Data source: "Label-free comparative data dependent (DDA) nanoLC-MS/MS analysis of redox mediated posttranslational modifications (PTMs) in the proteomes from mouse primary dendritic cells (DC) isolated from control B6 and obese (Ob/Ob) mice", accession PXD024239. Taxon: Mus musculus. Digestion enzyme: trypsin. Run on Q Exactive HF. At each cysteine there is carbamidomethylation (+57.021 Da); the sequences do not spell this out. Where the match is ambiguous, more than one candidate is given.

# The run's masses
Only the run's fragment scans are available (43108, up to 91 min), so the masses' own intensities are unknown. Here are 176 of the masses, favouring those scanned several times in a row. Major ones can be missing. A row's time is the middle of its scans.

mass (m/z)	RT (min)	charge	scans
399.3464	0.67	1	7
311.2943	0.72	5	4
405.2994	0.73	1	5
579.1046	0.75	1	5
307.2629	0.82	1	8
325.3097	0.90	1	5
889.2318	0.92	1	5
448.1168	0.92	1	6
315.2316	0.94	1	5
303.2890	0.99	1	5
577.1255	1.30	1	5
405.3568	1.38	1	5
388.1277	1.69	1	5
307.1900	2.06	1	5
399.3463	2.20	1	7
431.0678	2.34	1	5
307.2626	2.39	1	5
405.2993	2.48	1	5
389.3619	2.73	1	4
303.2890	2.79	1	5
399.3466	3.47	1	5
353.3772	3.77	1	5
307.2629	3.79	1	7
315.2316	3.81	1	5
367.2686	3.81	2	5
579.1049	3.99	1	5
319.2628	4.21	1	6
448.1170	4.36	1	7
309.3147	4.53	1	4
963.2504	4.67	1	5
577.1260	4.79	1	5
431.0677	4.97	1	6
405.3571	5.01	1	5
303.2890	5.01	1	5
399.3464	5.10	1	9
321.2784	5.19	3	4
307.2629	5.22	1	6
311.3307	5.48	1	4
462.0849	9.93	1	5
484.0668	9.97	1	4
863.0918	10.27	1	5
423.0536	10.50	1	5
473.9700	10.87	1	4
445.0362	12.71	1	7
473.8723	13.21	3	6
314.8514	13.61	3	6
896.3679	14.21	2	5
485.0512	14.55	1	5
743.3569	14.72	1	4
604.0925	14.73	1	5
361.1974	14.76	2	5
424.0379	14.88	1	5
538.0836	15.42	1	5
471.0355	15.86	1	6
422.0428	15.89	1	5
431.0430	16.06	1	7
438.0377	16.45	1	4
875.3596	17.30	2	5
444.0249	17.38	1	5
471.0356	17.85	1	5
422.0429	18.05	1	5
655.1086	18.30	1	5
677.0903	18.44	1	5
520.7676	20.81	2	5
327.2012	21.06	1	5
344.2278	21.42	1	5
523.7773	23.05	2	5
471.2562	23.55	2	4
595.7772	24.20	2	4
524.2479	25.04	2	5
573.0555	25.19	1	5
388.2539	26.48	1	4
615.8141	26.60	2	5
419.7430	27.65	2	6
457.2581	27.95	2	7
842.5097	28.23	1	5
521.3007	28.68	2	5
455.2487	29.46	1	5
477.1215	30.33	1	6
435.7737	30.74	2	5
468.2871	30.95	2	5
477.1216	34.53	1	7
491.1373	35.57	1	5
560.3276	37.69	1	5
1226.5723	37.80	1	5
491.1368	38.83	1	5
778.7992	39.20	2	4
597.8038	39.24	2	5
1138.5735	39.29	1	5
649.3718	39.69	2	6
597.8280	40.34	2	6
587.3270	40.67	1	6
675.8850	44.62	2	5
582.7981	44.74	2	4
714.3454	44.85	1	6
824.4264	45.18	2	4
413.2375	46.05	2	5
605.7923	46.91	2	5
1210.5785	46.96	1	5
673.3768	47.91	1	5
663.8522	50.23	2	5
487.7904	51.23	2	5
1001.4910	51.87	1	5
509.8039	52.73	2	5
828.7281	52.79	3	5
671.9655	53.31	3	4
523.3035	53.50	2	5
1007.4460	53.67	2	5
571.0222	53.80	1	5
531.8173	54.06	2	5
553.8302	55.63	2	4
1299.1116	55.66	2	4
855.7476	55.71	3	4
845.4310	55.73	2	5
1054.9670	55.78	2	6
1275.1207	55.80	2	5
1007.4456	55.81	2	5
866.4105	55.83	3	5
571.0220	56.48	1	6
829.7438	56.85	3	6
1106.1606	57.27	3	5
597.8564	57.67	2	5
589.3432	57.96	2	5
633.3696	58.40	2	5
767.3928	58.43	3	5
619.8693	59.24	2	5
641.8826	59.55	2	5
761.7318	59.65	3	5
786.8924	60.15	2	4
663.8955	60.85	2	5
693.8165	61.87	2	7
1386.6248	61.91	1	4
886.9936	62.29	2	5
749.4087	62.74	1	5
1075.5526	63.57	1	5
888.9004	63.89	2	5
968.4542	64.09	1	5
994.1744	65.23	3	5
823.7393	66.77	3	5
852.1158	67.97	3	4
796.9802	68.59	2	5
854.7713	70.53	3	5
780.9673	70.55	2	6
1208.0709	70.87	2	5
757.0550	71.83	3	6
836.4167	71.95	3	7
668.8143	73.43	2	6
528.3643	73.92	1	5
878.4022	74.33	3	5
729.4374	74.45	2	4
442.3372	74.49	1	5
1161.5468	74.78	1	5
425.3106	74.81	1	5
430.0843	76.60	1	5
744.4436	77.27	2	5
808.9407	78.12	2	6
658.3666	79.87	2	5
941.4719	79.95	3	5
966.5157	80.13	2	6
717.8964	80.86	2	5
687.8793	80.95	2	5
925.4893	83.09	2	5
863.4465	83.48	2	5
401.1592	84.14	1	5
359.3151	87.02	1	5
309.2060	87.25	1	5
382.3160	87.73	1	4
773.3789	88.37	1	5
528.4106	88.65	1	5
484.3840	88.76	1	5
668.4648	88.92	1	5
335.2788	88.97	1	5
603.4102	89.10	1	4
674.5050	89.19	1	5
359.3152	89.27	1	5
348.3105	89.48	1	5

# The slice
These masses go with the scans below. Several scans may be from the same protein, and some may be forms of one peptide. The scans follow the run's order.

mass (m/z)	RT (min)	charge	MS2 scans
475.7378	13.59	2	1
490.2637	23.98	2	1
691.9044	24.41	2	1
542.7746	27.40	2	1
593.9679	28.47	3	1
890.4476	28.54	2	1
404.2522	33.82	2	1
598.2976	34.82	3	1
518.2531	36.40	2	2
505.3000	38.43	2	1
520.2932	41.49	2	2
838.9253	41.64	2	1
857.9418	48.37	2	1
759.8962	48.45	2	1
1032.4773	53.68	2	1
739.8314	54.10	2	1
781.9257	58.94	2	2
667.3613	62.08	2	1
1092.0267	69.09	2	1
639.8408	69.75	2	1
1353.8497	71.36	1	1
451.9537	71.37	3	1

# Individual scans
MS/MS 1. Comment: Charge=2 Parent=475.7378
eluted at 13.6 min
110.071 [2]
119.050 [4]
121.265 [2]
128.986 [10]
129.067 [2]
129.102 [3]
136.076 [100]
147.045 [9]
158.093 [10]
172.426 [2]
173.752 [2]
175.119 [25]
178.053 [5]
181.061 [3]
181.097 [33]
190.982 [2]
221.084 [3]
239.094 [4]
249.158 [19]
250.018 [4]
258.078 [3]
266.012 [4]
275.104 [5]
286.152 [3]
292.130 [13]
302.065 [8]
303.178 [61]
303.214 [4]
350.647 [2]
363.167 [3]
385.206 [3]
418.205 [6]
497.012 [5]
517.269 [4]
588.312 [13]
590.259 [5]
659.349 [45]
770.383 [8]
Peak assignments:
Imm-Y 136.076
y3+ 303.178
y7+ 659.349
y1+ 175.119
b2+ 292.130
y6+ 588.312
y1-NH3+ 158.093
y8-NH3+ 770.383
y4+ 418.205
b2-NH3+ 275.104
y5+ 517.269
y3-NH3+ 286.152
y8-H2O++ 385.206
b3+ 363.167
int(GA) 129.067
Top hit: YQAAVDGAR - almost certain
From: Clathrin heavy chain 1 (Cltc, Q68FD5)

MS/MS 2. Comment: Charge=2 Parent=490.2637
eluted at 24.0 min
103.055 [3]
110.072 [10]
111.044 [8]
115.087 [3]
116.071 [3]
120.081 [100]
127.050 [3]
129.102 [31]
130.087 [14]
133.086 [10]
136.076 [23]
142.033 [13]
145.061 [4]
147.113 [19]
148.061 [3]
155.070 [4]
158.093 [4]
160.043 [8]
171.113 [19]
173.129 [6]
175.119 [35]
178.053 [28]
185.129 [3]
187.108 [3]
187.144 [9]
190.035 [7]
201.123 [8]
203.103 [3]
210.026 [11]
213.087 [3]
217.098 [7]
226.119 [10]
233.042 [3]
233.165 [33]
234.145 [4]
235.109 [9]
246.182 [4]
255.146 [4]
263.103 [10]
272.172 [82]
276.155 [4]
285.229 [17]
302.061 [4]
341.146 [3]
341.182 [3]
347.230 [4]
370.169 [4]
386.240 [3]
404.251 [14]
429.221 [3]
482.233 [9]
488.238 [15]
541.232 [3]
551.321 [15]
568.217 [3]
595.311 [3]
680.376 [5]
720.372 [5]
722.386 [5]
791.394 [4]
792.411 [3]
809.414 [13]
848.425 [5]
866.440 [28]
Peak assignments:
Imm-F 120.081
y1-H2O+ 129.102
y9+ 866.440
b2+ 171.113
y1+ 147.113
y5+ 551.321
y1-NH3+ 130.087
y4+ 404.251
y8+ 809.414
y9-H2O+ 848.425
y7+ 722.386
y2+ 246.182
y3+ 347.230
y4-H2O+ 386.240
Top hit: LGSGNFGTVK - almost certain
From: Tyrosine-protein kinase SYK (Syk, P48025)

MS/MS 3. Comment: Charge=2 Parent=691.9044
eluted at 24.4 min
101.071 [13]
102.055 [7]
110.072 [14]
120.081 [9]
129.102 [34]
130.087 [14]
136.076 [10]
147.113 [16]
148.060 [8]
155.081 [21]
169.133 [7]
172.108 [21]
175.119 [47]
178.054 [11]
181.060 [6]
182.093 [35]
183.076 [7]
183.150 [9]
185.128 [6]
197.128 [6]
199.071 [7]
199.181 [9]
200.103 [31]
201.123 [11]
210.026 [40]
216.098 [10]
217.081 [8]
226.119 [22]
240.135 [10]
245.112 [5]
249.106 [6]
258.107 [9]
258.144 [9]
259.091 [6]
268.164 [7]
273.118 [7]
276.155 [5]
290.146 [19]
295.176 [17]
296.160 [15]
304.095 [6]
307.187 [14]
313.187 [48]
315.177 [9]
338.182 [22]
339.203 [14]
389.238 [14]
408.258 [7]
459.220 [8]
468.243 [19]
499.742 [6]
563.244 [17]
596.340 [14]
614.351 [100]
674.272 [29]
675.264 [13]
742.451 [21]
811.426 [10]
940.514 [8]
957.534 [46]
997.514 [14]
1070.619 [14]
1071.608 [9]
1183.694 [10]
Peak assignments:
y5+ 614.351
b3+ 313.187
y8+ 957.534
b2-H2O+ 182.093
y1-H2O+ 129.102
b2+ 200.103
int(PQ) 226.119
a2+ 172.108
y6+ 742.451
int(PQLE) 468.243
b3-H2O+ 295.176
y1+ 147.113
b3-NH3+ 296.160
y3+ 389.238
int(PQL) 339.203
y9+ 1070.619
y5-H2O+ 596.340
y1-NH3+ 130.087
a1+ 101.071
int(IS) 201.123
y10+ 1183.694
int(SQ) 216.098
y2-H2O+ 258.144
y8-NH3+ 940.514
b2-NH3+ 183.076
b4-H2O+ 408.258
Imm-E 102.055
int(AI) 185.128
y2+ 276.155
Top hit: QAIISQKPQLEK - almost certain
From: Tyrosine-protein kinase SYK (Syk, P48025)

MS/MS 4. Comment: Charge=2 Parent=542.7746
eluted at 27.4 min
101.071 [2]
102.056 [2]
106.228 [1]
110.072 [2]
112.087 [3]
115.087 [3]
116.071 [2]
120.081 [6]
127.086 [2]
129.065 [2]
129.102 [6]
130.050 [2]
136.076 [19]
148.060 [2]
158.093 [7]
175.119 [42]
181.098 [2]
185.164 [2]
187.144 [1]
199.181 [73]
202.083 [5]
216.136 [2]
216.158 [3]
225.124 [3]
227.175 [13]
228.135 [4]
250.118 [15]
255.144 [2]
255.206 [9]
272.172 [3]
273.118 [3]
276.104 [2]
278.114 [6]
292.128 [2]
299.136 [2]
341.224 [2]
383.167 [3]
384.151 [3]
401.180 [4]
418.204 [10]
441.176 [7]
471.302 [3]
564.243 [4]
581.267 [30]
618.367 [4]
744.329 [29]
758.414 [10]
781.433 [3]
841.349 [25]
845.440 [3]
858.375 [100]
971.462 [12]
Peak assignments:
y6+ 858.375
a2+ 199.181
y1+ 175.119
y4+ 581.267
y5+ 744.329
y6-NH3+ 841.349
Imm-Y 136.076
int(NY-CO) 250.118
b2+ 227.175
y7+ 971.462
y3+ 418.204
int(NYY) 441.176
y1-NH3+ 158.093
int(NY) 278.114
y4-NH3+ 564.243
y3-NH3+ 401.180
int(IN) 228.135
Imm-R-NH3 112.087
y2-NH3+ 273.118
b3+ 341.224
Imm-Q 101.071
int(YQ) 292.128
Top hit: LINYYQDR - almost certain
From: Clathrin heavy chain 1 (Cltc, Q68FD5)

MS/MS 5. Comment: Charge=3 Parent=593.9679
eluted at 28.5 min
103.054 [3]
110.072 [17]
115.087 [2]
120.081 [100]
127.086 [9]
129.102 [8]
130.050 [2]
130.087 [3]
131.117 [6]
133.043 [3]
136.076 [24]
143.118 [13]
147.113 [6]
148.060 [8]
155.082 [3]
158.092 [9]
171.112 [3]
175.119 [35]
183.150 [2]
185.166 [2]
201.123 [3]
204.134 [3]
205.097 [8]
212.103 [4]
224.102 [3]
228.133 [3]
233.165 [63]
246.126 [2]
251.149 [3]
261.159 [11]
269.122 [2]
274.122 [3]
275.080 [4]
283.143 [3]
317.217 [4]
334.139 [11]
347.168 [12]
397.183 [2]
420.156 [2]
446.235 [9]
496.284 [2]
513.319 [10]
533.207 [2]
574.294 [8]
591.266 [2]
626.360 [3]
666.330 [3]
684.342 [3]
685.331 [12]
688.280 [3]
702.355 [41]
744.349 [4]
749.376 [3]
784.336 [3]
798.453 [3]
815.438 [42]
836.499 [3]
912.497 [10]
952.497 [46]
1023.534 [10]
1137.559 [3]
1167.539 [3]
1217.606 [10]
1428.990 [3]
Peak assignments:
Imm-F 120.081
a2+ 233.165
y8+ 952.497
y7+ 815.438
y6+ 702.355
y1+ 175.119
Imm-H 110.072
y6-NH3+ 685.331
y3+ 347.168
b2+ 261.159
y9+ 1023.534
y4+ 446.235
int(GP-CO) 127.086
y1-NH3+ 158.092
y5+ 574.294
int(PN) 212.103
y6-H2O+ 684.342
y12-NH3++ 666.330
int(HI) 251.149
int(IN) 228.133
int(GP) 155.082
int(PNNA) 397.183
Top hit: FINGPNNAHIQQVGDR - almost certain
From: Clathrin heavy chain 1 (Cltc, Q68FD5)

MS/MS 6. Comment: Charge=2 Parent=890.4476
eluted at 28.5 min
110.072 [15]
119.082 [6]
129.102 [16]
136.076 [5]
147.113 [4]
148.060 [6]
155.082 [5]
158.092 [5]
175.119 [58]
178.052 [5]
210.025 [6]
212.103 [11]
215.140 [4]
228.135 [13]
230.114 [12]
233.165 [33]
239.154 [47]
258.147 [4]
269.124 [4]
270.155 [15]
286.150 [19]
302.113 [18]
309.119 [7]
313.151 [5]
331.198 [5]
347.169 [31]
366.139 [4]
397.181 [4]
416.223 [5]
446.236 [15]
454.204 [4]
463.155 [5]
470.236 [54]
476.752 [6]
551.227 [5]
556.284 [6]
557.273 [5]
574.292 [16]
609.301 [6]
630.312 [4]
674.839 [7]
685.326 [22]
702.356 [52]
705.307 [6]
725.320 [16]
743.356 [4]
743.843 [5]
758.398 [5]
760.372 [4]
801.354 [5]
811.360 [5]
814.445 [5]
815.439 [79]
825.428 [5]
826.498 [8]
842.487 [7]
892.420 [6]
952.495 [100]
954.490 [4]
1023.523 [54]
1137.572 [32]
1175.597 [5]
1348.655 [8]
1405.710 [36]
Same neutral mass as scan 5, in a different charge state and at about the same time. Shared peaks include scan 5's y1+, y3+, y4+, y5+, y6+, y7+, y8+ and y9+.
Peak assignments:
y8+ 952.495
y7+ 815.439
y1+ 175.119
y9+ 1023.523
y6+ 702.356
y13+ 1405.710
a2+ 233.165
y10+ 1137.572
y3+ 347.169
y6-NH3+ 685.326
y5+ 574.292
y4+ 446.236
Imm-H 110.072
int(IN) 228.135
int(PN) 212.103
y12+ 1348.655
y12++ 674.839
y8++ 476.752
y5-H2O+ 556.284
int(GP) 155.082
y5-NH3+ 557.273
y1-NH3+ 158.092
b8-NH3+ 811.360
y14++ 760.372
int(NGP) 269.124
int(PNNA) 397.181
Top hit: FINGPNNAHIQQVGDR - almost certain
From: Clathrin heavy chain 1 (Cltc, Q68FD5)

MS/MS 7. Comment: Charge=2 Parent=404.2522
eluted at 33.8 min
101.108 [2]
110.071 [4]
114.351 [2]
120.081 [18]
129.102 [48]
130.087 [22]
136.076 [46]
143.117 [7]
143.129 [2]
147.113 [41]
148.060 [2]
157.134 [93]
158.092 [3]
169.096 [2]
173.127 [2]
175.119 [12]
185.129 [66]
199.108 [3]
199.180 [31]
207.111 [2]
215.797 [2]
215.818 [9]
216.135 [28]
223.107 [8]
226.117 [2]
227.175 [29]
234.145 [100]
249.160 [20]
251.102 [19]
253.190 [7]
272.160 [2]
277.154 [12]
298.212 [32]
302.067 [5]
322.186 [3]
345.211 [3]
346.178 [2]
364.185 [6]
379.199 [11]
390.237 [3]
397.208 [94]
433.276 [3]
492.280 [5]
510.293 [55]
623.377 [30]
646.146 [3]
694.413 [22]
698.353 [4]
Peak assignments:
y2+ 234.145
y3+ 397.208
a2+ 157.134
b2+ 185.129
y4+ 510.293
y1-H2O+ 129.102
Imm-Y 136.076
y1+ 147.113
b3+ 298.212
int(IL-CO) 199.180
y5+ 623.377
int(IL) 227.175
y2-H2O+ 216.135
y6+ 694.413
y1-NH3+ 130.087
int(LY-CO) 249.160
int(YS) 251.102
int(LY) 277.154
y3-H2O+ 379.199
int(YS-CO) 223.107
int(LYS) 364.185
y4-H2O+ 492.280
int(ILY) 390.237
int(LYS-H2O) 346.178
Imm-K 101.108
Top hit: LAILYSK - almost certain
From: Clathrin heavy chain 1 (Cltc, Q68FD5)

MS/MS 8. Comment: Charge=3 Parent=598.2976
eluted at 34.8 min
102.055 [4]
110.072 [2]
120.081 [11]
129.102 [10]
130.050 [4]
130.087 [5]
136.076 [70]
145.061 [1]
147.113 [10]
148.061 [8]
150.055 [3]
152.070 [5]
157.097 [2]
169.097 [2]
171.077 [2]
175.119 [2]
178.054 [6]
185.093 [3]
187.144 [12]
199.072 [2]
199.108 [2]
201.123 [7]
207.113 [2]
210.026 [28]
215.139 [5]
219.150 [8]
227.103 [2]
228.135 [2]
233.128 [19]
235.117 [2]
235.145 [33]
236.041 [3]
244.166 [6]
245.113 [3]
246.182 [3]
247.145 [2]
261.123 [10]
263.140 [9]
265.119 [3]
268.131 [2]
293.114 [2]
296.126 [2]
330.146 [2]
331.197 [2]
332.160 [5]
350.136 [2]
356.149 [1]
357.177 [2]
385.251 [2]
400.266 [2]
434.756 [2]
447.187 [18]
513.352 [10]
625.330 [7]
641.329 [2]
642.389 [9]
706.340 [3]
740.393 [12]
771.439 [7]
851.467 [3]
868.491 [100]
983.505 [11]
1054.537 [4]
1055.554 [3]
Peak assignments:
y7+ 868.491
Imm-Y 136.076
a2+ 235.145
int(PY-CO) 233.128
int(PYAD) 447.187
y8+ 983.505
y1+ 147.113
y4+ 513.352
y1-H2O+ 129.102
int(PY) 261.123
y5+ 642.389
b2+ 263.140
y6+ 771.439
int(PEEIR) 625.330
y2+ 244.166
y1-NH3+ 130.087
int(PYA) 332.160
y9+ 1054.537
Imm-E 102.055
int(YE-CO) 265.119
y7-NH3+ 851.467
int(SP) 185.093
int(PE-CO) 199.108
int(SP-CO) 157.097
y3+ 400.266
int(YE) 293.114
int(PE) 227.103
y7++ 434.756
int(YAD) 350.136
Top hit: VYESPYADPEEIRPK - almost certain
From: Tyrosine-protein kinase SYK (Syk, P48025)

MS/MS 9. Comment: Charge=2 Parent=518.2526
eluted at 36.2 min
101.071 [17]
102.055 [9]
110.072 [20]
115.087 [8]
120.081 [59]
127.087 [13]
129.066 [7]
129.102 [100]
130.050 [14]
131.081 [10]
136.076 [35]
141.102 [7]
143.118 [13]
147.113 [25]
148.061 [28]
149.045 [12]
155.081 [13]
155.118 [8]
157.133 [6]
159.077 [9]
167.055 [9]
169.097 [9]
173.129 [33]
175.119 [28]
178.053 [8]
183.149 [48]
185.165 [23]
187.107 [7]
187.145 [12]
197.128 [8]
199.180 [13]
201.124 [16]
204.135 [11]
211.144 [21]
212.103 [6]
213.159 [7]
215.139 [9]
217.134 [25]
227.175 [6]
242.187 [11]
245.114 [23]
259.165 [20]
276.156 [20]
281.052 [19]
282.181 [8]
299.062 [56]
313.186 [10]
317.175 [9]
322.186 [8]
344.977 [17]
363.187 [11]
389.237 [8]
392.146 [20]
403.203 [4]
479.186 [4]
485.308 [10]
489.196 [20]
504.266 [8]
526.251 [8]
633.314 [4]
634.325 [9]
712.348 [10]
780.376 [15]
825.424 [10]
Peak assignments:
Imm-F 120.081
y1+ 148.061
y2+ 276.156
y6+ 780.376
y1-H2O+ 130.050
a2+ 131.081
Imm-E 102.055
b2+ 159.077
y4+ 504.266
y3+ 389.237
y5+ 633.314
b4+ 403.203
Top hit: TGPFEDLKE - highly likely
From: Tyrosine-protein kinase SYK (Syk, P48025)

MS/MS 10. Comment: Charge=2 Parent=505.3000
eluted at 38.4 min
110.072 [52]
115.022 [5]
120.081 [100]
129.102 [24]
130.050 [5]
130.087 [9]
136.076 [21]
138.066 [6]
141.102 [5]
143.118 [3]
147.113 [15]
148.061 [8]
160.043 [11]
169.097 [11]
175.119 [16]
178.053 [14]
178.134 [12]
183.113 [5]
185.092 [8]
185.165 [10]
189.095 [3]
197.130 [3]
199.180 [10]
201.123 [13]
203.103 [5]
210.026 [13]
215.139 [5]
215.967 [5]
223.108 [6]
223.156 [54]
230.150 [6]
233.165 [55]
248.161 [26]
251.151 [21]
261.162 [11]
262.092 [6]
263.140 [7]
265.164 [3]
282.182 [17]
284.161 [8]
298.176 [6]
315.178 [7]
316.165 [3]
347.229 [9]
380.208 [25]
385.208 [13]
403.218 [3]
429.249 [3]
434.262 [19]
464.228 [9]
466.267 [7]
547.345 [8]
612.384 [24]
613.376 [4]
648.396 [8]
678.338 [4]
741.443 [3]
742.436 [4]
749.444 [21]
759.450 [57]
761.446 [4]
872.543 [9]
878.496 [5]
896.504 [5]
Peak assignments:
Imm-F 120.081
a2+ 233.165
y2+ 248.161
y1-H2O+ 129.102
y7+ 749.444
y4+ 434.262
y1+ 147.113
b2+ 261.162
y1-NH3+ 130.087
y3+ 347.229
y6+ 648.396
y5+ 547.345
y2-H2O+ 230.150
y8-H2O+ 878.496
y8+ 896.504
int(TTLS) 403.218
Top hit: IFTTLSVTK - almost certain
From: Thioredoxin reductase 1, cytoplasmic (Txnrd1, Q9JMH6)

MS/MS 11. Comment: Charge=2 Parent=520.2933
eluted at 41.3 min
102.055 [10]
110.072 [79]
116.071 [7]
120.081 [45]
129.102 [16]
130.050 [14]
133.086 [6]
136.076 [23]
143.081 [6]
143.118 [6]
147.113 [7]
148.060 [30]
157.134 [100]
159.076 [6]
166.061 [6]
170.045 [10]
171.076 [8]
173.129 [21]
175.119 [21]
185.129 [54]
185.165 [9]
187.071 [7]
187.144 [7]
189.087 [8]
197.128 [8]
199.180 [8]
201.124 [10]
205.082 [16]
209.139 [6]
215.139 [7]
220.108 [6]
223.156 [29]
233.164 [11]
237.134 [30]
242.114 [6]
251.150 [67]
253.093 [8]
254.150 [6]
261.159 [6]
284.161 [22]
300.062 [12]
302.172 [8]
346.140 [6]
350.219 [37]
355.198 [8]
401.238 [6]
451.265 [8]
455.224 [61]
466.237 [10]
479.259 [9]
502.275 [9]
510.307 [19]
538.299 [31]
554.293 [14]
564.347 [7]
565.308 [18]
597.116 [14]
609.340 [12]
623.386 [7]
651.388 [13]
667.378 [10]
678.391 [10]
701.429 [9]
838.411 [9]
Peak assignments:
a2+ 157.134
Imm-H 110.072
y4+ 455.224
b2+ 185.129
int(LVH) 350.219
y1+ 148.060
int(STL-H2O) 284.161
y2+ 205.082
y1-H2O+ 130.050
y5+ 554.293
Imm-E 102.055
y6+ 667.378
int(STL) 302.172
int(TLVH) 451.265
b4-H2O+ 355.198
y2-H2O+ 187.071
b3-H2O+ 254.150
int(STLV) 401.238
Top hit: LASTLVHLGE - almost certain
From: Clathrin heavy chain 1 (Cltc, Q68FD5)

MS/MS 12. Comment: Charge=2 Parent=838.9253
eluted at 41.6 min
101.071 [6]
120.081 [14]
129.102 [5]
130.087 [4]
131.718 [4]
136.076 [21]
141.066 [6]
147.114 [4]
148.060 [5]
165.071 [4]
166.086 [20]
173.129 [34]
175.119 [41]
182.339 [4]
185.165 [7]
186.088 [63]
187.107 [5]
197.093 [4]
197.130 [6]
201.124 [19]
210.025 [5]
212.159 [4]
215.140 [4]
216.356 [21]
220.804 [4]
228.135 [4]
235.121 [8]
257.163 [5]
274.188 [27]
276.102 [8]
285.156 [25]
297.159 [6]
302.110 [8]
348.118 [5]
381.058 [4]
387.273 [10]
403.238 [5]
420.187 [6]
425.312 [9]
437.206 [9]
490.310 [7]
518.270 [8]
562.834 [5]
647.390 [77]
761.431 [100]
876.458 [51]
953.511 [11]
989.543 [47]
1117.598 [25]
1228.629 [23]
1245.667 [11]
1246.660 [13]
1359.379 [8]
Peak assignments:
y6+ 761.431
y5+ 647.390
b2+ 186.088
y7+ 876.458
y8+ 989.543
y1+ 175.119
y2+ 274.188
y9+ 1117.598
b3+ 285.156
y10-NH3+ 1228.629
Imm-Y 136.076
y10+ iso1 1246.660
y10+ 1245.667
y3+ 387.273
int(M[+15.9949]Q) 276.102
Imm-Q 101.071
a3+ 257.163
Top hit: ANVM[+15.9949]QQLDNPYIVR - almost certain
From: Tyrosine-protein kinase SYK (Syk, P48025)

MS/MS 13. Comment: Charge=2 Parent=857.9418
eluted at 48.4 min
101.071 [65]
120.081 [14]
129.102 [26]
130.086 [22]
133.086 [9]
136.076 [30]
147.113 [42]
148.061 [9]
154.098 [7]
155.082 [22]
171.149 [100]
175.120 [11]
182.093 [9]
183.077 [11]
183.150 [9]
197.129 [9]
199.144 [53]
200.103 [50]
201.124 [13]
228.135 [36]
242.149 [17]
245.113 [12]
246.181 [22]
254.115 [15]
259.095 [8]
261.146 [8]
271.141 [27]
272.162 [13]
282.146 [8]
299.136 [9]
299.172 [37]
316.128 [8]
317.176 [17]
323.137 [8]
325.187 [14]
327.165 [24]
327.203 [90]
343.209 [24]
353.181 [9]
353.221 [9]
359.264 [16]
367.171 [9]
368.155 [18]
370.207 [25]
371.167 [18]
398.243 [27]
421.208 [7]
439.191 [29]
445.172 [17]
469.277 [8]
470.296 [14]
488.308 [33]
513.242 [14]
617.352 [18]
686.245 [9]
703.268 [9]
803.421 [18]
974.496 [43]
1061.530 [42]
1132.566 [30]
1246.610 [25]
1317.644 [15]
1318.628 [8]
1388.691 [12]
Peak assignments:
a2+ 171.149
b3+ 327.203
Imm-Q 101.071
b2+ 199.144
int(QA) 200.103
y8+ 974.496
y9+ 1061.530
y1+ 147.113
int(VQA) 299.172
int(VQ) 228.135
y4+ 488.308
y10+ 1132.566
int(QAA) 271.141
b4+ 398.243
y1-H2O+ 129.102
int(VQAA) 370.207
y11+ 1246.610
y1-NH3+ 130.086
y2+ 246.181
y5+ 617.352
int(WEE) 445.172
y3+ 359.264
y12+ 1317.644
y4-H2O+ 470.296
y13+ 1388.691
b5+ 469.277
int(WE) 316.128
int(EE) 259.095
Top hit: VVQAANASGNWEELVK - almost certain
From: Clathrin heavy chain 1 (Cltc, Q68FD5)

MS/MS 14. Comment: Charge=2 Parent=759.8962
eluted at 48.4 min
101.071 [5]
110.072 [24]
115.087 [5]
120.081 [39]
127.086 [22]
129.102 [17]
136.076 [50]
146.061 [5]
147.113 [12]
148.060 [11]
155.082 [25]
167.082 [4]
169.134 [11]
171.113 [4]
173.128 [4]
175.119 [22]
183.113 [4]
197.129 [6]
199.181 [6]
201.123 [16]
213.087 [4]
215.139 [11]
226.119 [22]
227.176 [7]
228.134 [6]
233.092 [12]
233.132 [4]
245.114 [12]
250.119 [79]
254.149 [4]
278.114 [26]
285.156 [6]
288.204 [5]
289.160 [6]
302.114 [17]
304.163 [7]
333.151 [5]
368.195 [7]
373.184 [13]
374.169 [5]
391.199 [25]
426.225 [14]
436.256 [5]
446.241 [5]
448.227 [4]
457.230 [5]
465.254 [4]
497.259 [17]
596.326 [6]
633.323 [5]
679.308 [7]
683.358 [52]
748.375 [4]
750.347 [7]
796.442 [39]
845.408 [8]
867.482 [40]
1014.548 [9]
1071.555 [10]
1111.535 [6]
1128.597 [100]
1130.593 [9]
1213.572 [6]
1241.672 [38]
Peak assignments:
y11+ 1128.597
a2+ 250.119
y6+ 683.358
Imm-Y 136.076
y8+ 867.482
Imm-F 120.081
y7+ 796.442
y12+ 1241.672
b2+ 278.114
b3+ 391.199
Imm-H 110.072
y1+ 175.119
y4+ 497.259
int(LS) 201.123
y3+ 426.225
b3-H2O+ 373.184
y10+ 1071.555
y9+ 1014.548
int(LGG) 228.134
y5+ 596.326
y2+ 289.160
b3-NH3+ 374.169
b4+ 448.227
int(LS-H2O) 183.113
int(LS-CO) 173.128
int(LG) 171.113
Top hit: NYLGGFALSVAHNR - almost certain
From: Tyrosine-protein kinase SYK (Syk, P48025)

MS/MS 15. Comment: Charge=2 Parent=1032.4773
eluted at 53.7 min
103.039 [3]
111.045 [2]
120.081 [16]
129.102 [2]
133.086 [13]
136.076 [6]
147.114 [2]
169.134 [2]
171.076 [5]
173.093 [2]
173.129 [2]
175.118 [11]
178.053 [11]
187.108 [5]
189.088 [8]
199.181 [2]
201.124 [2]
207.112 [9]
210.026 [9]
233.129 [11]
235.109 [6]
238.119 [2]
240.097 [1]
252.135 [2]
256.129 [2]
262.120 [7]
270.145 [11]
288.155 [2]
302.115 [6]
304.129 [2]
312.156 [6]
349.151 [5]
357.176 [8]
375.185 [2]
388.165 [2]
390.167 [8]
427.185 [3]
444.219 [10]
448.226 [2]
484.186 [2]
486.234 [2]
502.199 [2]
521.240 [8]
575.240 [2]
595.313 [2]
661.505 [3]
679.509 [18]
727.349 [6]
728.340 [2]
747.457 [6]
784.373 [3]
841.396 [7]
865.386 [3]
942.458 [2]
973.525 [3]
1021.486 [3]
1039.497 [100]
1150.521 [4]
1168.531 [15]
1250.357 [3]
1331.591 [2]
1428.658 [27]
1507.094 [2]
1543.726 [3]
Peak assignments:
y10+ 1039.497
y13+ 1428.658
Imm-F 120.081
y11+ 1168.531
b3-H2O+ 270.145
y1+ 175.118
y4+ 444.219
int(SF-CO) 207.112
b4-H2O+ 357.176
b2+ 189.088
int(PYE) 390.167
y8+ 841.396
int(FN) 262.120
y6+ 727.349
int(SF) 235.109
Imm-Y 136.076
int(VS) 187.108
b2-H2O+ 171.076
int(SFN) 349.151
y11-H2O+ 1150.521
y10-H2O+ 1021.486
y7+ 784.373
y4-NH3+ 427.185
y9+ 942.458
y12+ 1331.591
int(PTG) 256.129
b3+ 288.155
b4+ 375.185
int(PTG-H2O) 238.119
int(TV-CO) 173.129
int(TV) 201.124
Top hit: STVSFNPYEPTGGPWGPDR - almost certain
From: Tyrosine-protein kinase SYK (Syk, P48025)

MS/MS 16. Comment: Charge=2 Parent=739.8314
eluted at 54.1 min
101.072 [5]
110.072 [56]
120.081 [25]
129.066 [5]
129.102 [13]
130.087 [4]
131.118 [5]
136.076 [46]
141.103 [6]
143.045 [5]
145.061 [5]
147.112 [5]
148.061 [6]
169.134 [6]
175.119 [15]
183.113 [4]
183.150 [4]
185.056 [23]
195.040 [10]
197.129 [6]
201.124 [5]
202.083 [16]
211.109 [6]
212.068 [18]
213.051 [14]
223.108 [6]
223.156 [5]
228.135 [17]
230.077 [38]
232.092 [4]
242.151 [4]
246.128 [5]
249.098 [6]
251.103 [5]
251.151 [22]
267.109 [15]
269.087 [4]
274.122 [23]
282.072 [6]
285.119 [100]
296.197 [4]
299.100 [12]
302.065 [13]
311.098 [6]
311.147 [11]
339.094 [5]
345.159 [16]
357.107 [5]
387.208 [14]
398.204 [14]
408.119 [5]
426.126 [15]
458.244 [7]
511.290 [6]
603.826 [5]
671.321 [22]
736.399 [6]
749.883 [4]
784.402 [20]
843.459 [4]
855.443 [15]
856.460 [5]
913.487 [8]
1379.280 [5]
Peak assignments:
y2+ 285.119
Imm-H 110.072
Imm-Y 136.076
b2+ 230.077
int(LC) 274.122
int(LH) 251.151
y5+ 671.321
y6+ 784.402
b2-H2O+ 212.068
a2+ 202.083
int(ALC) 345.159
y2-H2O+ 267.109
y7+ 855.443
y3+ 398.204
int(LCL) 387.208
b2-NH3+ 213.051
b3-H2O+ 299.100
int(ALCL) 458.244
y4+ 511.290
y1+ 148.061
int(SY-CO) 223.108
int(LC-CO) 246.128
int(SY) 251.103
b4-NH3+ 357.107
int(SG) 145.061
int(LH-CO) 223.156
int(SGS) 232.092
Top hit: DNSGSYALCLLHE - almost certain
From: Tyrosine-protein kinase SYK (Syk, P48025)

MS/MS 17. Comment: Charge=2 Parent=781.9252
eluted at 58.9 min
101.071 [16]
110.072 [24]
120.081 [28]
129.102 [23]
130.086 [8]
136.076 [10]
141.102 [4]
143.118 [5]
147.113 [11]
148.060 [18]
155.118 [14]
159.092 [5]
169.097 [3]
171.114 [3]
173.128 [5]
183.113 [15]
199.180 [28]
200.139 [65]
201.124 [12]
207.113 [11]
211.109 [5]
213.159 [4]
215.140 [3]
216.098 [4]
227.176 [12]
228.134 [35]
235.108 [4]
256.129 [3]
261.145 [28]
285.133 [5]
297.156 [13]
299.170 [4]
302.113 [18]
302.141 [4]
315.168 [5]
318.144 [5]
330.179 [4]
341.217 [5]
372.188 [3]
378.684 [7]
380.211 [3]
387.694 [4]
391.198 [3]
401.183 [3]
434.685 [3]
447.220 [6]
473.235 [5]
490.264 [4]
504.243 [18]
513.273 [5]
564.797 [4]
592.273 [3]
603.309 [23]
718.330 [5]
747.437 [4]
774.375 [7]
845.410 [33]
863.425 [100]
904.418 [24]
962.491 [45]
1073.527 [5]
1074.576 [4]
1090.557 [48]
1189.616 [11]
Peak assignments:
b8+ 863.425
b10+ 1090.557
b9+ 962.491
b8-H2O+ 845.410
y2+ 261.145
Imm-F 120.081
y1+ 148.060
Imm-Q 101.071
int(VNT-H2O) 297.156
b11+ 1189.616
b7-H2O+ 774.375
b10-NH3+ 1073.527
int(VNT) 315.168
b4-NH3+ 473.235
int(QVL) 341.217
b4+ 490.264
b7-H2O++ 387.694
int(AVQ) 299.170
b3+ 391.198
Top hit: KFDVNTSAVQVLIE - almost certain
From: Clathrin heavy chain 1 (Cltc, Q68FD5)

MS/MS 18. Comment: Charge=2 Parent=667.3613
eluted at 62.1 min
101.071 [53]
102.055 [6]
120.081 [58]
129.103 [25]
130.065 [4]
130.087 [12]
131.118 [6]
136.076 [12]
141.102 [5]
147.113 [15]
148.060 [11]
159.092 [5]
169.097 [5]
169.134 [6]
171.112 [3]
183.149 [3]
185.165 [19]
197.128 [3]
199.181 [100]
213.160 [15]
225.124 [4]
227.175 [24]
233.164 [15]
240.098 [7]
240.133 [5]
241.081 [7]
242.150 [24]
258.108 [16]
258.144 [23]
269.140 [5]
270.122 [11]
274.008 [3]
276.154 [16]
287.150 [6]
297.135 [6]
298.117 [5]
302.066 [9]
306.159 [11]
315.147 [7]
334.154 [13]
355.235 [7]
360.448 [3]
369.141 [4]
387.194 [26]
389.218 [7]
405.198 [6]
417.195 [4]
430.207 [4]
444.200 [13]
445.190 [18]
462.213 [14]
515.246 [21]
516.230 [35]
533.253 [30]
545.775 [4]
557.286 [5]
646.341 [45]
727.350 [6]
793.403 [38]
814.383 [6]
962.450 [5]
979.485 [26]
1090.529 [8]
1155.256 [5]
Peak assignments:
a2+ 199.181
Imm-F 120.081
Imm-Q 101.071
y5+ 646.341
y6+ 793.403
y4-NH3+ 516.230
y4+ 533.253
y7+ 979.485
y1-H2O+ 129.103
b2+ 227.175
int(LQ) 242.150
y2-H2O+ 258.144
y4-H2O+ 515.246
y2+ 276.154
int(QE) 258.108
y1+ 147.113
int(QWF) 462.213
int(WF) 334.154
y1-NH3+ 130.087
int(WF-CO) 306.159
y8-NH3+ 1090.529
b3+ 355.235
int(FLQ) 389.218
int(QW) 315.147
int(QE-H2O) 240.098
int(QW-CO) 287.150
Imm-E 102.055
y3+ 405.198
Imm-W 159.092
y7-NH3+ 962.450
Top hit: LLQWFLQEEK - almost certain
From: Clathrin heavy chain 1 (Cltc, Q68FD5)

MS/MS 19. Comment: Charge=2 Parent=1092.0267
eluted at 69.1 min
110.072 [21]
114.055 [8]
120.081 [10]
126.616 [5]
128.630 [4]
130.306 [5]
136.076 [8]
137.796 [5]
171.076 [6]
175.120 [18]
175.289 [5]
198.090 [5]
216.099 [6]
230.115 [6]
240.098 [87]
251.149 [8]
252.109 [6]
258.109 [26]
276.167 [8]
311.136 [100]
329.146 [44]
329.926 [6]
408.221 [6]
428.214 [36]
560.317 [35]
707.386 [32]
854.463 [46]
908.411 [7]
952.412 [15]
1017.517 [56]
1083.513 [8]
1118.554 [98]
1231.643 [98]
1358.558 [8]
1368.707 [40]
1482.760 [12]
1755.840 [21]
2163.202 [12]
Peak assignments:
b4-H2O+ 311.136
y10+ 1231.643
y9+ 1118.554
b3-H2O+ 240.098
y8+ 1017.517
y7+ 854.463
b4+ 329.146
y11+ 1368.707
b5+ 428.214
y5+ 560.317
y6+ 707.386
b3+ 258.109
y15+ 1755.840
Imm-H 110.072
y1+ 175.120
b10+ 952.412
y12+ 1482.760
Imm-F 120.081
Imm-Y 136.076
y2+ 276.167
precursor-NH3++ 1083.513
b1+ 114.055
int(HL) 251.149
b2+ 171.076
int(NH) 252.109
int(GSA) 216.099
a3+ 230.115
Top hit: [+42.0106]-AGSAVDSANHLTYFFGNITR - almost certain
From: Tyrosine-protein kinase SYK (Syk, P48025)

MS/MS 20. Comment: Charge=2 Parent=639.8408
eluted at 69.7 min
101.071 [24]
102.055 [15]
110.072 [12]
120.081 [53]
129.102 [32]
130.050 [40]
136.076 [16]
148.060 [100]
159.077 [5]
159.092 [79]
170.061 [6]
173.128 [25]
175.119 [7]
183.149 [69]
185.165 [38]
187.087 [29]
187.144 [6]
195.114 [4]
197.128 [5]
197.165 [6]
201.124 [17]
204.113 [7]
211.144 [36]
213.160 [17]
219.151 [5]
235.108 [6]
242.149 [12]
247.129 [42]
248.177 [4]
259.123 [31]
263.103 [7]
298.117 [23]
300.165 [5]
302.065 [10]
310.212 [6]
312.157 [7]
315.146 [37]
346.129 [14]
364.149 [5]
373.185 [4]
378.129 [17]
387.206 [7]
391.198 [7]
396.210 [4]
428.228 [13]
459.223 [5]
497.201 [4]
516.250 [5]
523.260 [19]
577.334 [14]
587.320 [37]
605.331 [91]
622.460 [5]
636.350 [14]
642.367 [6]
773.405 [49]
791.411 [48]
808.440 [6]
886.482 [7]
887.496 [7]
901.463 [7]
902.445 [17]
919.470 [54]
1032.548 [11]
Peak assignments:
y1+ 148.060
b5+ 605.331
Imm-W 159.092
b7+ 919.470
Imm-F 120.081
b6-H2O+ 773.405
b6+ 791.411
y2+ 247.129
y1-H2O+ 130.050
int(LV-CO) 185.165
int(WQ) 315.146
b5-H2O+ 587.320
Imm-Q 101.071
b7-NH3+ 902.445
int(LV) 213.160
Imm-E 102.055
a5+ 577.334
int(LWQ) 428.228
int(QL) 242.149
b8+ 1032.548
b3+ 391.198
int(FD) 263.103
b7-H2O+ 901.463
b6-H2O++ 387.206
int(FD-CO) 235.108
int(DTLW) 516.250
int(FDT) 364.149
b3-H2O+ 373.185
b6++ 396.210
a2+ 248.177
Top hit: KFDTLWQLVE - almost certain
From: Tyrosine-protein kinase SYK (Syk, P48025) (or a close relative)

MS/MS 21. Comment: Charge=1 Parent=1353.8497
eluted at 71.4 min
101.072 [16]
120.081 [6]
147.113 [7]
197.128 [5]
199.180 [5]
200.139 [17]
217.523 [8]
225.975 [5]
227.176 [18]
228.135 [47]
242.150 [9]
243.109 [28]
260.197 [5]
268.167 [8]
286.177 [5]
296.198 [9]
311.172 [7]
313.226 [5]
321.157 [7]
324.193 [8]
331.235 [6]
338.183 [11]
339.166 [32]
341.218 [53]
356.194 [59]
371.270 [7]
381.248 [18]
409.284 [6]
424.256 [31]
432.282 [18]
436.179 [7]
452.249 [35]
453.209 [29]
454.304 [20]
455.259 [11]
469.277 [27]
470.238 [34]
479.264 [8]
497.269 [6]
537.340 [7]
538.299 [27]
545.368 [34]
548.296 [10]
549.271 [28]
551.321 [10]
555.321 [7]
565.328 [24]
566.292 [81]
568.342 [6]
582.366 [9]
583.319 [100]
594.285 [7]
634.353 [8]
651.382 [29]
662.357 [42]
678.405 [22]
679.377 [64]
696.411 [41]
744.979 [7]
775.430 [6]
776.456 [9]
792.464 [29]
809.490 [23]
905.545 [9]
Peak assignments:
b5+ 583.319
b6-NH3+ 679.377
b3+ 356.194
int(NLL) 341.218
b2+ 228.135
b6+ 696.411
y5+ 545.368
b4+ 470.238
b7-NH3+ 792.464
int(QN) 243.109
int(LQNL) 469.277
b7+ 809.490
int(NLLI) 454.304
y4+ 432.282
int(LL) 227.176
a2+ 200.139
Imm-Q 101.072
int(LQ) 242.150
b8-NH3+ 905.545
int(LTA-H2O) 268.167
y1+ 147.113
y3+ 331.235
int(LL-CO) 199.180
y3-H2O+ 313.226
y2+ 260.197
int(LTA) 286.177
Top hit: NLQNLLILTAIK - almost certain
From: Clathrin heavy chain 1 (Cltc, Q68FD5)

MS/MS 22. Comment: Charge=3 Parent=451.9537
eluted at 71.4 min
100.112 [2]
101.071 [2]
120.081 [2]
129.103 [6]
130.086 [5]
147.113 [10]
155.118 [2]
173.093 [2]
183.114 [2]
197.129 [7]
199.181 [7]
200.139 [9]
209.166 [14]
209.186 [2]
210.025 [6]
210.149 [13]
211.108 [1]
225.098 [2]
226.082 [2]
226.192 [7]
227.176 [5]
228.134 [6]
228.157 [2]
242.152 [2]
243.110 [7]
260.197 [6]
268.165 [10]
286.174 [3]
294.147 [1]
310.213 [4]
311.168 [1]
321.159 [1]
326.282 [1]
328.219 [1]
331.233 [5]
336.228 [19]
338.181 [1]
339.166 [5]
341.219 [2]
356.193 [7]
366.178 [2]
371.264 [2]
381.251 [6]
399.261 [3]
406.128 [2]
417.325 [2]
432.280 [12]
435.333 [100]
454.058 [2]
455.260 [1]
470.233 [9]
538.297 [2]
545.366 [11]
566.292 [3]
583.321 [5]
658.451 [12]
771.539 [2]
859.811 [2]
Same neutral mass as scan 21, in a different charge state and at about the same time. The peaks in common include scan 21's b3+, b4+, b5+, y1+, y2+, y3+, y4+ and y5+.
Peak assignments:
y4+ 432.280
y6+ 658.451
y5+ 545.366
y1+ 147.113
int(LTA-H2O) 268.165
b4+ 470.233
a2+ 200.139
b3+ 356.193
y1-H2O+ 129.103
y2+ 260.197
b2+ 228.134
b5+ 583.321
y1-NH3+ 130.086
b3-NH3+ 339.166
y3+ 331.233
int(ILTA) 399.261
int(LTA) 286.174
b5-NH3+ 566.292
y7+ 771.539
Imm-Q 101.071
int(NLL) 341.219
b3-H2O+ 338.181
b2-NH3+ 211.108
Top hit: NLQNLLILTAIK - almost certain
From: Clathrin heavy chain 1 (Cltc, Q68FD5)

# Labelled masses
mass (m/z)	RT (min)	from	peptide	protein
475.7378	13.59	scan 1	YQAAVDGAR	Cltc
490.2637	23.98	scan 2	LGSGNFGTVK	Syk
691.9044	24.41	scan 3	QAIISQKPQLEK	Syk
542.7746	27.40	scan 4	LINYYQDR	Cltc
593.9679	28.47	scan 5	FINGPNNAHIQQVGDR	Cltc
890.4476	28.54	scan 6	FINGPNNAHIQQVGDR	Cltc
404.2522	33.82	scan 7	LAILYSK	Cltc
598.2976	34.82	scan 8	VYESPYADPEEIRPK	Syk
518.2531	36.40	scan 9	TGPFEDLKE	Syk
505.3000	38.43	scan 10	IFTTLSVTK	Txnrd1
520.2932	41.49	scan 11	LASTLVHLGE	Cltc
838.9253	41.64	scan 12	ANVM[+15.9949]QQLDNPYIVR	Syk
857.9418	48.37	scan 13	VVQAANASGNWEELVK	Cltc
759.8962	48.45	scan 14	NYLGGFALSVAHNR	Syk
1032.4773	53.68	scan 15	STVSFNPYEPTGGPWGPDR	Syk
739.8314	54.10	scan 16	DNSGSYALCLLHE	Syk
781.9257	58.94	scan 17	KFDVNTSAVQVLIE	Cltc
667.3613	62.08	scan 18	LLQWFLQEEK	Cltc
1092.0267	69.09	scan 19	[+42.0106]-AGSAVDSANHLTYFFGNITR	Syk
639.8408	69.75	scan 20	KFDTLWQLVE	Syk (or a close relative)
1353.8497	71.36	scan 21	NLQNLLILTAIK	Cltc
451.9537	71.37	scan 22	NLQNLLILTAIK	Cltc

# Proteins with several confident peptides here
- Scans 1, 4, 5, 6, 7, 11, 13, 17, 18, 21 and 22: 9 peptides of Clathrin heavy chain 1 (Cltc, Q68FD5). These scans cover residues 1023-1034, 1074-1087, 1140-1155, 1189-1204, 1227-1245, 1286-1293, 1320-1326 and 1553-1562 of its 1675 residues.
- Scans 2, 3, 8, 9, 12, 14, 15, 16, 19 and 20: 10 peptides of Tyrosine-protein kinase SYK (Syk, P48025). These scans cover residues 2-21, 45-58, 116-124, 144-155, 197-209, 232-241, 310-328, 341-355, 371-380 and 415-428 of its 629 residues. 1 of the peptides could also come from a close relative.